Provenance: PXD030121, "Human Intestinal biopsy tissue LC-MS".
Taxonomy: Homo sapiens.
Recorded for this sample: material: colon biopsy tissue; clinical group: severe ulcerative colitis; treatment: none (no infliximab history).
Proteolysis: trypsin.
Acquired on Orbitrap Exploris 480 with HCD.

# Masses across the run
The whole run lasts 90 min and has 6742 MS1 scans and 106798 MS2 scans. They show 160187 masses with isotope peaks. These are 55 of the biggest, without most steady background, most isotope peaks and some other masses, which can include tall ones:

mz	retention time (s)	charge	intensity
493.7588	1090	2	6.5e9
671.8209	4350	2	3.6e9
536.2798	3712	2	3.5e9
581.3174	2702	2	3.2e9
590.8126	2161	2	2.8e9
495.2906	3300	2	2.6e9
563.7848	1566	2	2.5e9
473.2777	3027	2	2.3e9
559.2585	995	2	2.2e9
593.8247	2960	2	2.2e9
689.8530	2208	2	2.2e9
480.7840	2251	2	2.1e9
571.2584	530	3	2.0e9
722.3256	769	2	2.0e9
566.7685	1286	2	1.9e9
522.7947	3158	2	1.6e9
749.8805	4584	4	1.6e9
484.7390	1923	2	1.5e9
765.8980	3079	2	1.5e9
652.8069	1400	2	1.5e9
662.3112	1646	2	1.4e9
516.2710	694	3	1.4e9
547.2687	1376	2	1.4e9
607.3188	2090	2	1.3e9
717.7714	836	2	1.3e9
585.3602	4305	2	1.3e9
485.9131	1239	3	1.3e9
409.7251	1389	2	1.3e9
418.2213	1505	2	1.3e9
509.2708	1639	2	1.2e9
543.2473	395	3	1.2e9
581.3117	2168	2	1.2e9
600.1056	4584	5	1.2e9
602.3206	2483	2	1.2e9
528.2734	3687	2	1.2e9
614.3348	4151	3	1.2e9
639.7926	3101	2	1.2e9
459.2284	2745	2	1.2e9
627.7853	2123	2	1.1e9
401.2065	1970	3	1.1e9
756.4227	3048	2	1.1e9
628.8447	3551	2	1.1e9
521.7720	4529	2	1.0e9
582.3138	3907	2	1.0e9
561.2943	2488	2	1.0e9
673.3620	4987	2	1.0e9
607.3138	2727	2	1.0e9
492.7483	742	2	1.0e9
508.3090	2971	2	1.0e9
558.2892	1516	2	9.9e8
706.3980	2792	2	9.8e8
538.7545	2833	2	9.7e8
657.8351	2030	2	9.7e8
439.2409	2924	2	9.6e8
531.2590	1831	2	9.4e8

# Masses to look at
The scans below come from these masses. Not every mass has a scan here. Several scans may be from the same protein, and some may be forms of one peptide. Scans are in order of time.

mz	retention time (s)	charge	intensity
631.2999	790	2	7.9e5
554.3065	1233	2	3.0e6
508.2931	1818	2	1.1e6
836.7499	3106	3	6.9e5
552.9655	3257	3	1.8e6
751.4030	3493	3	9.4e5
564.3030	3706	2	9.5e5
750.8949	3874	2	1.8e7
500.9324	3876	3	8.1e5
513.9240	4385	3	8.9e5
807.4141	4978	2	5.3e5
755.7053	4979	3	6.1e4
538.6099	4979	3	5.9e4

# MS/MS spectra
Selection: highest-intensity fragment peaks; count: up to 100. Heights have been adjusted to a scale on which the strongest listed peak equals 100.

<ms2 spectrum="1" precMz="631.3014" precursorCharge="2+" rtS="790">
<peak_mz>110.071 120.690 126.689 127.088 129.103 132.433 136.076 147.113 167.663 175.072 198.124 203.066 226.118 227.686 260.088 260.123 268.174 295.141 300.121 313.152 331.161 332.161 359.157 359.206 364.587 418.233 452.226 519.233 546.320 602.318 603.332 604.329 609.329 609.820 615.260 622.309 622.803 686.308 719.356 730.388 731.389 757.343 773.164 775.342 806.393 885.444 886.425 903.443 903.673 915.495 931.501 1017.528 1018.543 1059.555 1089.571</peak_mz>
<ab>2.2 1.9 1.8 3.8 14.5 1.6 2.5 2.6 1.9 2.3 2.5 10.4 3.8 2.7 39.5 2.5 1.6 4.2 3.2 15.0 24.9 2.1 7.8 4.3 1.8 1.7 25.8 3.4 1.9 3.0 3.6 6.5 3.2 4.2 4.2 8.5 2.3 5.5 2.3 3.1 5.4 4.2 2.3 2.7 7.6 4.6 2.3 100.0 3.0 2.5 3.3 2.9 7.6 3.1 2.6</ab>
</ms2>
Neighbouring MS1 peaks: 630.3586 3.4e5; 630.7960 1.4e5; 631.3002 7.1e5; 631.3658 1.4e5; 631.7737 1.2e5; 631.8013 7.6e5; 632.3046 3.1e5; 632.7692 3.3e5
ID: SDGVPSDSVEAAK
Chance of being right: 0.99
Source protein: Nucleosome assembly protein 1-like 4 (NAP1L4, Q99733)
Identified fragments: 147.113 [y1+ +K]; 418.233 [y4+ +EAA]; 604.329 [y6+ +SV]; 719.356 [y7+ +D]; 806.393 [y8+ +S]; 903.443 [y9+ +P]; 452.226 [y9++]; 203.066 [b2+ +SD]; 260.088 [b3+ +G]; 359.157 [b4+ +V]; 129.103 [y1-H2O+]; 886.425 [y9-NH3+]; 175.072 [a2+]; 331.161 [a4+]; 300.121 [internal PSD]; 615.260 [internal PSDSVE]

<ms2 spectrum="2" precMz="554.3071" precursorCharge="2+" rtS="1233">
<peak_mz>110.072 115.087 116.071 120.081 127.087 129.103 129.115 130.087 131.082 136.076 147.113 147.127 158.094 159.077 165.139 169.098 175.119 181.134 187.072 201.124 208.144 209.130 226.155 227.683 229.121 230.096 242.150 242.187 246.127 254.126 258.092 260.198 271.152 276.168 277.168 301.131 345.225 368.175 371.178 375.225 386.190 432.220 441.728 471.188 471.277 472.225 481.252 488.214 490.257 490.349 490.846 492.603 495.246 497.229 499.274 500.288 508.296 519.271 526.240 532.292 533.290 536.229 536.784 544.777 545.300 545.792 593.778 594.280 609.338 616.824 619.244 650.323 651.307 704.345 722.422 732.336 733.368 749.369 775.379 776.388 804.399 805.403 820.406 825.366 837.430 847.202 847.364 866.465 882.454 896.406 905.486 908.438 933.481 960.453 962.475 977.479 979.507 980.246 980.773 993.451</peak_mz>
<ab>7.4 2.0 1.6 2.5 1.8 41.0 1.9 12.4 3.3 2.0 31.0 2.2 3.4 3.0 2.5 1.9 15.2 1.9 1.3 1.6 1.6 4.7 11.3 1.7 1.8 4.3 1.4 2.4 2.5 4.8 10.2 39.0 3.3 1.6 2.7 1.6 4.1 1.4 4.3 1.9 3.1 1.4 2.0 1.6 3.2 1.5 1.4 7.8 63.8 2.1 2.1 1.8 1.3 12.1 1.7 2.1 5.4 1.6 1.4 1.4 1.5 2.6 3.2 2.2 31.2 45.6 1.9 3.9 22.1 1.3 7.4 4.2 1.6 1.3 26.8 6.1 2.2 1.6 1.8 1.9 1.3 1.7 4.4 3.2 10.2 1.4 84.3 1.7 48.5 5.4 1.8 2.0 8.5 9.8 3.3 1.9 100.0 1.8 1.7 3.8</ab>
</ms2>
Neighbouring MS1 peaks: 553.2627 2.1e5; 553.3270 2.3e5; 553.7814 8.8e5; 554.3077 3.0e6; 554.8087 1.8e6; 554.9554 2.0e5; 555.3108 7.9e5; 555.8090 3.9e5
ID: KPC[+57.0215]ITYGLR
Chance of being right: 0.90
Source protein: Cytosolic non-specific dipeptidase (CNDP2, Q96KP4)
Identified fragments: 175.119 [y1+ +R]; 345.225 [y3+ +GL]; 609.338 [y5+ +TY]; 722.422 [y6+ +I]; 882.454 [y7+ +C[+57.0215]]; 441.728 [y7++]; 979.507 [y8+ +P]; 490.257 [y8++]; 226.155 [b2+ +KP]; 386.190 [b3+ +C[+57.0215]]; 499.274 [b4+ +I]; 820.406 [b7+ +TYG]; 933.481 [b8+ +L]; 158.094 [y1-NH3+]; 962.475 [y8-NH3+]; 208.144 [b2-H2O+]; 209.130 [b2-NH3+]; 368.175 [b3-H2O+]; 471.277 [a4+]; 545.300 [parent-H2O++]; 545.792 [parent-NH3++]; 230.096 [internal PC[+57.0215]-CO]; 258.092 [internal PC[+57.0215]]; 371.178 [internal PC[+57.0215]I]; 472.225 [internal PC[+57.0215]IT]; 129.115 [Imm-R]; 136.076 [Imm-Y]
Likely co-fragmented peptide: SREDMIDIK [z=2] - 147.113 [y1+]; 260.198 [y2+]; 375.225 [y3+]; 488.214 [b4+]; 732.336 [b6+]; 847.364 [b7+]; 960.453 [b8+]

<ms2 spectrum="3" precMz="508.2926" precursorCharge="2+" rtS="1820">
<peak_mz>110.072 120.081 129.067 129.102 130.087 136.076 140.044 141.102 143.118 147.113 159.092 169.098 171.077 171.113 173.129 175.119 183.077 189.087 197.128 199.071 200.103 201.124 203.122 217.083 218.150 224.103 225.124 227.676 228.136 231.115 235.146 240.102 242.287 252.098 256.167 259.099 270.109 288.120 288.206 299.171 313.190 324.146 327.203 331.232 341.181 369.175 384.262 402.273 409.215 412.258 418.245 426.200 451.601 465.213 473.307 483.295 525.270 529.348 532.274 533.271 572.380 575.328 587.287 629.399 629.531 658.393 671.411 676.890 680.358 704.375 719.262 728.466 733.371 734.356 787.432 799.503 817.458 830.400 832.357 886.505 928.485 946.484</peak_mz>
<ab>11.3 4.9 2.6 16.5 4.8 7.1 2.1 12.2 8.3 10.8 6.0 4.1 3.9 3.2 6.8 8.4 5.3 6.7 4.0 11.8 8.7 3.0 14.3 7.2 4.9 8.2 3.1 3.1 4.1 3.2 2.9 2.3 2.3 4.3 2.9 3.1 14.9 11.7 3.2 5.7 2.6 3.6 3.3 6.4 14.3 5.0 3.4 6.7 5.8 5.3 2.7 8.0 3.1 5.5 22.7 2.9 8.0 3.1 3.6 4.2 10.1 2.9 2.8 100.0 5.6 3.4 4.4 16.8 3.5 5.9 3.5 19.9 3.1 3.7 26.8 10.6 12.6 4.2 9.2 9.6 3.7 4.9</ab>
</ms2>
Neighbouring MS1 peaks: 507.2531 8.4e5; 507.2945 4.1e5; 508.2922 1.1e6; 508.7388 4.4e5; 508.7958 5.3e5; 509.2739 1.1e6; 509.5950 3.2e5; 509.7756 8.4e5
ID: ESAVGVAALAK
Chance of being right: 0.99
Source protein: Baculoviral IAP repeat-containing protein 1 (NAIP, Q13075)
Identified fragments: 147.113 [y1+ +K]; 218.150 [y2+ +A]; 331.232 [y3+ +L]; 402.273 [y4+ +A]; 473.307 [y5+ +A]; 572.380 [y6+ +V]; 629.399 [y7+ +G]; 728.466 [y8+ +V]; 799.503 [y9+ +A]; 217.083 [b2+ +ES]; 288.120 [b3+ +A]; 129.102 [y1-H2O+]; 130.087 [y1-NH3+]; 201.124 [y2-NH3+]; 384.262 [y4-H2O+]; 199.071 [b2-H2O+]; 270.109 [b3-H2O+]; 369.175 [b4-H2O+]; 426.200 [b5-H2O+]; 525.270 [b6-H2O+]; 189.087 [a2+]; 143.118 [internal AV-CO]; 171.113 [internal AV]; 228.136 [internal AVG]; 256.167 [internal VGV]; 299.171 [internal GVAA]; 327.203 [internal AVGV]

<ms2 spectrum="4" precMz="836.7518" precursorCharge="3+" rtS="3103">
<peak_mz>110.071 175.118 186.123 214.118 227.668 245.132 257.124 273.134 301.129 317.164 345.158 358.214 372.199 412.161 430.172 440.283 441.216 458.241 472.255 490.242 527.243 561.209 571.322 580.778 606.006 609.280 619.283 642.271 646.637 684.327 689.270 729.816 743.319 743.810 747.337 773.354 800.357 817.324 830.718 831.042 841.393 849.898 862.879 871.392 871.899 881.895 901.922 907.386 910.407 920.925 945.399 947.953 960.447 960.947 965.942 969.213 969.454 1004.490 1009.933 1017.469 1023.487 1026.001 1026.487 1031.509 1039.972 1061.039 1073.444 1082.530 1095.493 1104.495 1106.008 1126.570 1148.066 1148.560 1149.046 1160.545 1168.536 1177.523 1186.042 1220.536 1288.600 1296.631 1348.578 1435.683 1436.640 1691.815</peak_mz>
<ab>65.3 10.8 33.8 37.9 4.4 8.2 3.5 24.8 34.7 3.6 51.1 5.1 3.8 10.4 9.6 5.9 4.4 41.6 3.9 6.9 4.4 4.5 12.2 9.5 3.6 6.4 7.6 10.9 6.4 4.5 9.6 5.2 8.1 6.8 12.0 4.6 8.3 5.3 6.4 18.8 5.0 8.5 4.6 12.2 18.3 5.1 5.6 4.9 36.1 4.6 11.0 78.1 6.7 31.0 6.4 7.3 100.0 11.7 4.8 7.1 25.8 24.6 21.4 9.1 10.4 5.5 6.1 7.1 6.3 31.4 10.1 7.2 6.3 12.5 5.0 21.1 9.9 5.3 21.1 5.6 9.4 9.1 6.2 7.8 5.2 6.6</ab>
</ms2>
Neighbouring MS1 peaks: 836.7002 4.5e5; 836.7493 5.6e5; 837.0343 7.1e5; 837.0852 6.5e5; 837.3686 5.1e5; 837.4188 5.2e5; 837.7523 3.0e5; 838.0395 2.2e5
ID: NVMLLPVGSADDGAHSQNEK[+43.0058]LNR
Chance of being right: 0.25
Could also be: anything else (prob. 0.75)
Source protein: Cytosolic non-specific dipeptidase (CNDP2, Q96KP4), if the peptide is right
Identified fragments: 175.118 [y1+ +R]; 1031.509 [y8+]; 1296.631 [y11+ +GAH]; 871.392 [y16++]; 920.925 [y17++ +V]; 969.454 [y18++ +P]; 1026.001 [y19++ +L]; 1082.530 [y20++ +L]; 1148.066 [y21++ +M]; 214.118 [b2+ +NV]; 345.158 [b3+ +M]; 458.241 [b4+ +L]; 571.322 [b5+ +L]; 862.879 [y16-NH3++]; 960.447 [y18-H2O++]; 960.947 [y18-NH3++]; 1017.469 [y19-NH3++]; 441.216 [b4-NH3+]; 186.123 [a2+]; 317.164 [a3+]; 245.132 [internal ML]; 358.214 [internal MLL]; 527.243 [internal PVGSAD]; 110.071 [Imm-H]; 871.899 [y16++ M+1]; 1148.560 [y21++ M+1]

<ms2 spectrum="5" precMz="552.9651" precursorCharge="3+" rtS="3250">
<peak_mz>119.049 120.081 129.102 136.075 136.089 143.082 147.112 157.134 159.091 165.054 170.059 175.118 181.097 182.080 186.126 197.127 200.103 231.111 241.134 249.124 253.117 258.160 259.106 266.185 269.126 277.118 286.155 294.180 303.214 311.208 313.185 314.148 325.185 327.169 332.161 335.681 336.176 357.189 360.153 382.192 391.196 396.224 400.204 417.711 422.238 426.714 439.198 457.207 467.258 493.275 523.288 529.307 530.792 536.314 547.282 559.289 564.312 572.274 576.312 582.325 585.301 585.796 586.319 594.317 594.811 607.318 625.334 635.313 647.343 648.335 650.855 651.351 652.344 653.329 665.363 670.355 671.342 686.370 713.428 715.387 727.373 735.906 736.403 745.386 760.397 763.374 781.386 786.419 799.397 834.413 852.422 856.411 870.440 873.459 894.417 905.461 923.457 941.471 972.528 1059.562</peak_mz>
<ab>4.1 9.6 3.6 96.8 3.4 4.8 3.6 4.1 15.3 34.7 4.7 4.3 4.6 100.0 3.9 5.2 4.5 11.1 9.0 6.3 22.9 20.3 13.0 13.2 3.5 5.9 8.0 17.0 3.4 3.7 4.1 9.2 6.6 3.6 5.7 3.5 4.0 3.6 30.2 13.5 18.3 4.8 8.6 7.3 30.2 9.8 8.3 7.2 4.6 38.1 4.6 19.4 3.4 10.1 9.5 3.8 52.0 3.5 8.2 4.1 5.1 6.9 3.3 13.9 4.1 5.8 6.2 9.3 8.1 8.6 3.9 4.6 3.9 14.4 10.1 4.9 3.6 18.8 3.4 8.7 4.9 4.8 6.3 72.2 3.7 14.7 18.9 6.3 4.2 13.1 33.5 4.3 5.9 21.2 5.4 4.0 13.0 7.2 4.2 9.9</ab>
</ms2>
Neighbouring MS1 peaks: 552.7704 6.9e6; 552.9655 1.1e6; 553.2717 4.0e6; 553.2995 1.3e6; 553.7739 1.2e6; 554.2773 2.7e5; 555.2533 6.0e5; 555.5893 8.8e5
ID: WVAIQSVSAWPEKR
Chance of being right: 0.99
Source protein: Cytosolic non-specific dipeptidase (CNDP2, Q96KP4)
Identified fragments: 175.118 [y1+ +R]; 303.214 [y2+ +K]; 529.307 [y4+ +PE]; 715.387 [y5+ +W]; 786.419 [y6+ +A]; 873.459 [y7+ +S]; 972.528 [y8+ +V]; 1059.562 [y9+ +S]; 594.317 [y10++ +Q]; 650.855 [y11++ +I]; 686.370 [y12++ +A]; 735.906 [y13++ +V]; 286.155 [b2+ +WV]; 357.189 [b3+ +A]; 585.301 [y10-H2O++]; 585.796 [y10-NH3++]; 258.160 [a2+]; 547.282 [parent-NH3+++]; 159.091 [Imm-W]; 651.351 [y11++ M+1]; 736.403 [y13++ M+1]

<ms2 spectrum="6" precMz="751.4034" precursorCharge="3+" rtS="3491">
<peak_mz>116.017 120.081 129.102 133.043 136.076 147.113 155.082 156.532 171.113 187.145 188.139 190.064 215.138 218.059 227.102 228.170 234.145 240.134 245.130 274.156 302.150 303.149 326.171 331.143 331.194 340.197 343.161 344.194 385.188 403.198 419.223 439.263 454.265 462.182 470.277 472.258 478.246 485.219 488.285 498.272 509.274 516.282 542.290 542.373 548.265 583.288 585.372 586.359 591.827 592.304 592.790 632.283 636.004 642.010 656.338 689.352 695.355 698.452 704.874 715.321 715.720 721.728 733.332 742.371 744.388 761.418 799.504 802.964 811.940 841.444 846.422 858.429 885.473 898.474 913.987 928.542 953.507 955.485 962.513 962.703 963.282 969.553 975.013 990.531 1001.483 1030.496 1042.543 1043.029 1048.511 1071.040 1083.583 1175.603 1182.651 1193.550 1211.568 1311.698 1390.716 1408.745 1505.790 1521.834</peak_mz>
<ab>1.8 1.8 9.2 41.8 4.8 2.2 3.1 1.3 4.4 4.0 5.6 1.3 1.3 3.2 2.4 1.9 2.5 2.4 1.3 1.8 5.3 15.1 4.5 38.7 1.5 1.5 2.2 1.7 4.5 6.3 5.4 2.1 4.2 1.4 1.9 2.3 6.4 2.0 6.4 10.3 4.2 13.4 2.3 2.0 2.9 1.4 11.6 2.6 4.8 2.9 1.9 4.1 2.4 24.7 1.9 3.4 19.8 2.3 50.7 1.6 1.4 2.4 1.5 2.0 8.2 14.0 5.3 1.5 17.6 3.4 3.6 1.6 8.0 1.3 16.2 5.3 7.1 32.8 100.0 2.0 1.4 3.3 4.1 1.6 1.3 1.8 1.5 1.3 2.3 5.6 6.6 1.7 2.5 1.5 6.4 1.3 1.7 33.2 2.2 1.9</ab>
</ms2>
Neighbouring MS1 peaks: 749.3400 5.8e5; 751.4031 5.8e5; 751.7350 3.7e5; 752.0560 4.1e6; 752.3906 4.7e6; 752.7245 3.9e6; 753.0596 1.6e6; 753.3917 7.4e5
ID: LDNVPHTPSSYIETLPK[+43.0058]AVK
Chance of being right: 0.30
Could also be: LDNVPHTPSSYIETLPKAVK[+43.0058] (prob. 0.05); anything else (prob. 0.65)
The site of the modification is ambiguous.
Source protein: Nucleosome assembly protein 1-like 4 (NAP1L4, Q99733), if the peptide is right
Identified fragments for the first candidate: 147.113 [y1+ +K]; 585.372 [y5+]; 698.452 [y6+ +L]; 799.504 [y7+ +T]; 928.542 [y8+ +E]; 343.161 [b3+ +LDN]; 1048.511 [b10+]; 1211.568 [b11+ +Y]; 129.102 [y1-H2O+]; 228.170 [y2-H2O+]; 1030.496 [b10-H2O+]; 1193.550 [b11-H2O+]; 136.076 [Imm-Y]

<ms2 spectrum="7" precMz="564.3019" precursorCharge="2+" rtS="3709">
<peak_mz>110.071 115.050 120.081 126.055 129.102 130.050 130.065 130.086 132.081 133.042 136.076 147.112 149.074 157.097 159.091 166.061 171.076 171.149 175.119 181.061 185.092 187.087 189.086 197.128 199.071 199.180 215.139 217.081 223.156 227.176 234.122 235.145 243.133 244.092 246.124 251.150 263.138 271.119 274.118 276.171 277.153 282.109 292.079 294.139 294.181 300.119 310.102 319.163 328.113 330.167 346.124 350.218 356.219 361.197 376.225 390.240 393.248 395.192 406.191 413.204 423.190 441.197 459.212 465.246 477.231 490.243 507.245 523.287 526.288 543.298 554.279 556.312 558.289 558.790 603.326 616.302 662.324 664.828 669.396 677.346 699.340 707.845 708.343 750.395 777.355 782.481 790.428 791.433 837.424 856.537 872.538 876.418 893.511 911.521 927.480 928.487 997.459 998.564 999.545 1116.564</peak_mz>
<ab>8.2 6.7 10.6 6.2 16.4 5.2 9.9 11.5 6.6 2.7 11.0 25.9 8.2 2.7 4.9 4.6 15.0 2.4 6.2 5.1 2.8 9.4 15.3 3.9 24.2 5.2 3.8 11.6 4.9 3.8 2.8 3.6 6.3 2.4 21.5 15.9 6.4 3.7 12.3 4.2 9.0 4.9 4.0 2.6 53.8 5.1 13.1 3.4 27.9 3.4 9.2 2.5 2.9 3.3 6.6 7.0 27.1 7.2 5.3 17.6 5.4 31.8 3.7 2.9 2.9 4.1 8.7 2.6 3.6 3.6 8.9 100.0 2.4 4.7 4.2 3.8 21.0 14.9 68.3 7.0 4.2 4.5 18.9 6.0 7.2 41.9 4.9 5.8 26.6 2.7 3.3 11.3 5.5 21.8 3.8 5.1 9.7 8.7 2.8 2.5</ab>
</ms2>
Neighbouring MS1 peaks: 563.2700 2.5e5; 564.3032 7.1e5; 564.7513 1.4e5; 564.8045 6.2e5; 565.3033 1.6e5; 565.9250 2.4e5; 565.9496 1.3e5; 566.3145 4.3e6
ID: ESELIYVFK
Chance of being right: 0.99
Source protein: MICAL-like protein 1 (MICALL1, Q8N3F8)
Identified fragments: 147.112 [y1+ +K]; 294.181 [y2+ +F]; 393.248 [y3+ +V]; 556.312 [y4+ +Y]; 669.396 [y5+ +I]; 782.481 [y6+ +L]; 911.521 [y7+ +E]; 217.081 [b2+ +ES]; 346.124 [b3+ +E]; 459.212 [b4+ +L]; 129.102 [y1-H2O+]; 130.086 [y1-NH3+]; 276.171 [y2-H2O+]; 277.153 [y2-NH3+]; 376.225 [y3-NH3+]; 893.511 [y7-H2O+]; 199.071 [b2-H2O+]; 328.113 [b3-H2O+]; 441.197 [b4-H2O+]; 554.279 [b5-H2O+]; 189.086 [a2+]; 199.180 [internal LI-CO]; 215.139 [internal EL-CO]; 227.176 [internal LI]; 235.145 [internal YV-CO]; 243.133 [internal EL]; 263.138 [internal YV]; 330.167 [internal SEL]; 356.219 [internal ELI]; 390.240 [internal LIY]; 523.287 [internal IYVF]; 120.081 [Imm-F]; 136.076 [Imm-Y]
Likely co-fragmented peptide: MC[+57.0215]SFLEWR [z=2] - 175.119 [y1+]; 292.079 [b2+]; 361.197 [y2+]; 490.243 [y3+]; 603.326 [y4+]; 750.395 [y5+]; 837.424 [y6+]; 997.459 [y7+]

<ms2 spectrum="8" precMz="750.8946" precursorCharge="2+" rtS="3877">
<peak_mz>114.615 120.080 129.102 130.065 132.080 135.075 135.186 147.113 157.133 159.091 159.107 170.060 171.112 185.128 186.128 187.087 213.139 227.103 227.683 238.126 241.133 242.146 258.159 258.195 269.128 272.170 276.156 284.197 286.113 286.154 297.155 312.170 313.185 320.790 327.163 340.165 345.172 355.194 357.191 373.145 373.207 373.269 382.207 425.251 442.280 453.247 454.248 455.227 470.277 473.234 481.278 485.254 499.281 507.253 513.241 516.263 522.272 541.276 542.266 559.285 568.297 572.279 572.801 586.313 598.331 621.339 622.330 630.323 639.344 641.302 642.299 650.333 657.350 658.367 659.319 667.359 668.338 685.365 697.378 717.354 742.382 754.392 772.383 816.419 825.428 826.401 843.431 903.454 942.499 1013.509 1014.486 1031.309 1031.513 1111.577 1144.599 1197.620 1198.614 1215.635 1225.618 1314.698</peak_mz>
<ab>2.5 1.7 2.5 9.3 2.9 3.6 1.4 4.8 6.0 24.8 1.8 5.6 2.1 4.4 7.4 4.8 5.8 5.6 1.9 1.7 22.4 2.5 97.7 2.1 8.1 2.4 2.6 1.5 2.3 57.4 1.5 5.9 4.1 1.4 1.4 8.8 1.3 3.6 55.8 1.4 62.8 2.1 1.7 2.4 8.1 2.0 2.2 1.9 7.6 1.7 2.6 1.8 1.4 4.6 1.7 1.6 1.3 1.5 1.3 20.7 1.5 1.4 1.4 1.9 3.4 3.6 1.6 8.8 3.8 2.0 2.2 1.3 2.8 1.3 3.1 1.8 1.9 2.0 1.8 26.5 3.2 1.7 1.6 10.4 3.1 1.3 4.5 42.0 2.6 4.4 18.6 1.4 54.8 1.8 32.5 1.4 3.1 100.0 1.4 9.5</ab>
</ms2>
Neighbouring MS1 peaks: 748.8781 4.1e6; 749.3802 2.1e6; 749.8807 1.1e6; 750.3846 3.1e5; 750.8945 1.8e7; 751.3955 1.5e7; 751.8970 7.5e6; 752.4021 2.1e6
Against scan 5, the neutral mass is about 156.10 Da lighter. Shared peaks include scan 5's b2+ and b3+. Moved by the same mass: that scan's y2+ to 147.113 (y1+ here), y4+ to 373.207 (y3+ here), y5+ to 559.285 (y4+ here), y6+ to 630.323 (y5+ here), y7+ to 717.354 (y6+ here).
ID: WVAIQSVSAWPEK
Chance of being right: 0.99
Source protein: Cytosolic non-specific dipeptidase (CNDP2, Q96KP4)
Identified fragments: 147.113 [y1+ +K]; 276.156 [y2+ +E]; 373.207 [y3+ +P]; 559.285 [y4+ +W]; 630.323 [y5+ +A]; 717.354 [y6+ +S]; 816.419 [y7+ +V]; 903.454 [y8+ +S]; 1031.513 [y9+ +Q]; 516.263 [y9++]; 1144.599 [y10+ +I]; 572.801 [y10++]; 1215.635 [y11+ +A]; 1314.698 [y12+ +V]; 286.154 [b2+ +WV]; 357.191 [b3+ +A]; 470.277 [b4+ +I]; 598.331 [b5+ +Q]; 685.365 [b6+ +S]; 942.499 [b9+ +VSA]; 129.102 [y1-H2O+]; 355.194 [y3-H2O+]; 541.276 [y4-H2O+]; 1013.509 [y9-H2O+]; 1014.486 [y9-NH3+]; 507.253 [y9-H2O++]; 1197.620 [y11-H2O+]; 1198.614 [y11-NH3+]; 667.359 [b6-H2O+]; 668.338 [b6-NH3+]; 258.159 [a2+]; 442.280 [a4+]; 742.382 [parent-NH3++]; 157.133 [internal AI-CO]; 171.112 [internal VA]; 185.128 [internal AI]; 227.103 [internal PE]; 284.197 [internal VAI]; 313.185 [internal AIQ]; 159.091 [Imm-W]

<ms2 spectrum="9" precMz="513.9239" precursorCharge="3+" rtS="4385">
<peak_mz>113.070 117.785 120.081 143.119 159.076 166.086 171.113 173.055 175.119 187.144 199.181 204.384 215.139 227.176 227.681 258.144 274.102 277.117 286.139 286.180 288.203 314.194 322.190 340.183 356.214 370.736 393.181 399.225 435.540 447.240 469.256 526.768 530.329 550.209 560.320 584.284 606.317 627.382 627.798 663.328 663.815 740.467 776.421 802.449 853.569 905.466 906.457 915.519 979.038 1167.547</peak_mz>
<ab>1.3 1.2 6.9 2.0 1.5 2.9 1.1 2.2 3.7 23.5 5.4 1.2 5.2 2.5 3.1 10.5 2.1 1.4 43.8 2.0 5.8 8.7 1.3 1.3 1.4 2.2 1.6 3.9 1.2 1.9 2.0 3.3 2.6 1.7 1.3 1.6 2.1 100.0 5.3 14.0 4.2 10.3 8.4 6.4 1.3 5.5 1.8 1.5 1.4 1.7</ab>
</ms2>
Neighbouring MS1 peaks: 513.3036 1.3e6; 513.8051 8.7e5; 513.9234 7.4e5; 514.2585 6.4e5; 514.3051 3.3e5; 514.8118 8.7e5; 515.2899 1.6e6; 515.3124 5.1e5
ID: TLASDFEIGHFFR
Chance of being right: 0.99
Source protein: Nucleosome assembly protein 1-like 4 (NAP1L4, Q99733)
Identified fragments: 175.119 [y1+ +R]; 322.190 [y2+ +F]; 469.256 [y3+ +F]; 606.317 [y4+ +H]; 663.328 [y5+ +G]; 776.421 [y6+ +I]; 905.466 [y7+ +E]; 526.768 [y8++ +F]; 1167.547 [y9+ +D]; 584.284 [y9++]; 627.798 [y10++ +S]; 215.139 [b2+ +TL]; 286.180 [b3+ +A]; 187.144 [a2+]; 274.102 [internal ASD]; 120.081 [Imm-F]

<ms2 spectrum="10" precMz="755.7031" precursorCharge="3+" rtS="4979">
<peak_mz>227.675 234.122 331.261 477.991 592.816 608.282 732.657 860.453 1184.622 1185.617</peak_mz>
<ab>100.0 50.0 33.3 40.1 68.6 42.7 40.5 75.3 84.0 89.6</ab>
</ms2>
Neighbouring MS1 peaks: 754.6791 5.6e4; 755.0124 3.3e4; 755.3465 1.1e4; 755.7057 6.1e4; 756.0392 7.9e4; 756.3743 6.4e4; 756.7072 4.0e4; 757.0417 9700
ID: NFFQALDNMPNLQELDISR
Chance of being right: 0.60
Could also be: anything else (prob. 0.40)
Source protein: Baculoviral IAP repeat-containing protein 1 (NAIP, Q13075), if the peptide is right
Identified fragments: 860.453 [y7+]; 1184.622 [y10+ +PNL]; 592.816 [y10++]; 608.282 [b5+]; 234.122 [a2+]; 1185.617 [y10+ M+1]

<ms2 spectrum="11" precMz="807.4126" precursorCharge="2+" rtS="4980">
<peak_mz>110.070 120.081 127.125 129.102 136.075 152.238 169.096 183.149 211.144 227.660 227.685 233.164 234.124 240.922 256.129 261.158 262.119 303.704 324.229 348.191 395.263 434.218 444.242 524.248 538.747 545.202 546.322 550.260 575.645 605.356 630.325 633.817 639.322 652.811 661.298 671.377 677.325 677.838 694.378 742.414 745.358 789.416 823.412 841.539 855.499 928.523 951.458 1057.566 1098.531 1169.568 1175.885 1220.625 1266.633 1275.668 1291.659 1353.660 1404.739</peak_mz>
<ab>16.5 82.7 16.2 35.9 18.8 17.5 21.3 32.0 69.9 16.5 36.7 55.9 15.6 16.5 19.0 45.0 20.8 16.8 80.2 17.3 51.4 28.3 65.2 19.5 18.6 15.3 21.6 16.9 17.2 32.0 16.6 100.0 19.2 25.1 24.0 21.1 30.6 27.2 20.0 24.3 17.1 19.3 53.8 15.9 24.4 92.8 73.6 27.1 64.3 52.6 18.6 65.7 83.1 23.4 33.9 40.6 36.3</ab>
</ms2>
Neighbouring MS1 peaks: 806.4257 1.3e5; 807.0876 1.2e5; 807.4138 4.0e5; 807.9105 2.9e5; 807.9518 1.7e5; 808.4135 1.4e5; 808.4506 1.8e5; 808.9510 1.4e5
ID: FLSPAFQEFLAGMR
Chance of being right: 0.99
Source protein: Baculoviral IAP repeat-containing protein 1 (NAIP, Q13075)
Identified fragments: 434.218 [y4+]; 694.378 [y6+ +FL]; 823.412 [y7+ +E]; 951.458 [y8+ +Q]; 1098.531 [y9+ +F]; 1169.568 [y10+ +A]; 1266.633 [y11+ +P]; 633.817 [y11++]; 1353.660 [y12+ +S]; 677.325 [y12++]; 261.158 [b2+ +FL]; 348.191 [b3+ +S]; 1291.659 [b12-NH3+]; 233.164 [a2+]; 256.129 [internal SPA]; 120.081 [Imm-F]

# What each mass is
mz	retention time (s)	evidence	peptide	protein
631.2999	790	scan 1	SDGVPSDSVEAAK	NAP1L4
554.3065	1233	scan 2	KPC[+57.0215]ITYGLR	CNDP2
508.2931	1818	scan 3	ESAVGVAALAK	NAIP
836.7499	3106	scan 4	NVMLLPVGSADDGAHSQNEK[+43.0058]LNR (only a guess)	CNDP2, if the peptide is right
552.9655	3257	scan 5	WVAIQSVSAWPEKR	CNDP2
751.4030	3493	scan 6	LDNVPHTPSSYIETLPK[+43.0058]AVK (only a guess)	NAP1L4, if the peptide is right
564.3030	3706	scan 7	ESELIYVFK	MICALL1
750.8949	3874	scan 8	WVAIQSVSAWPEK	CNDP2
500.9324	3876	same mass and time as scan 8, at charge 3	WVAIQSVSAWPEK	CNDP2
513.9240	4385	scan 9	TLASDFEIGHFFR	NAP1L4
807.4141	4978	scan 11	FLSPAFQEFLAGMR	NAIP
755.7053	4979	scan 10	NFFQALDNMPNLQELDISR (uncertain)	NAIP, if the peptide is right
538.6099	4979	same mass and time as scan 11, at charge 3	FLSPAFQEFLAGMR	NAIP

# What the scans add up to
- Scans 1 and 9: 2 peptides of Nucleosome assembly protein 1-like 4 (NAP1L4, Q99733). These scans cover residues 7-19 and 312-324 of its 375 residues. Scan 6 may belong here too.
- Scans 2, 5 and 8: 3 peptides of Cytosolic non-specific dipeptidase (CNDP2, Q96KP4). These scans cover residues 25-38 and 203-211 of its 475 residues. Scan 4 may belong here too.
- Scans 3 and 11: 2 peptides of Baculoviral IAP repeat-containing protein 1 (NAIP, Q13075). These scans cover residues 291-301 and 742-755 of its 1403 residues. Scan 10 may belong here too.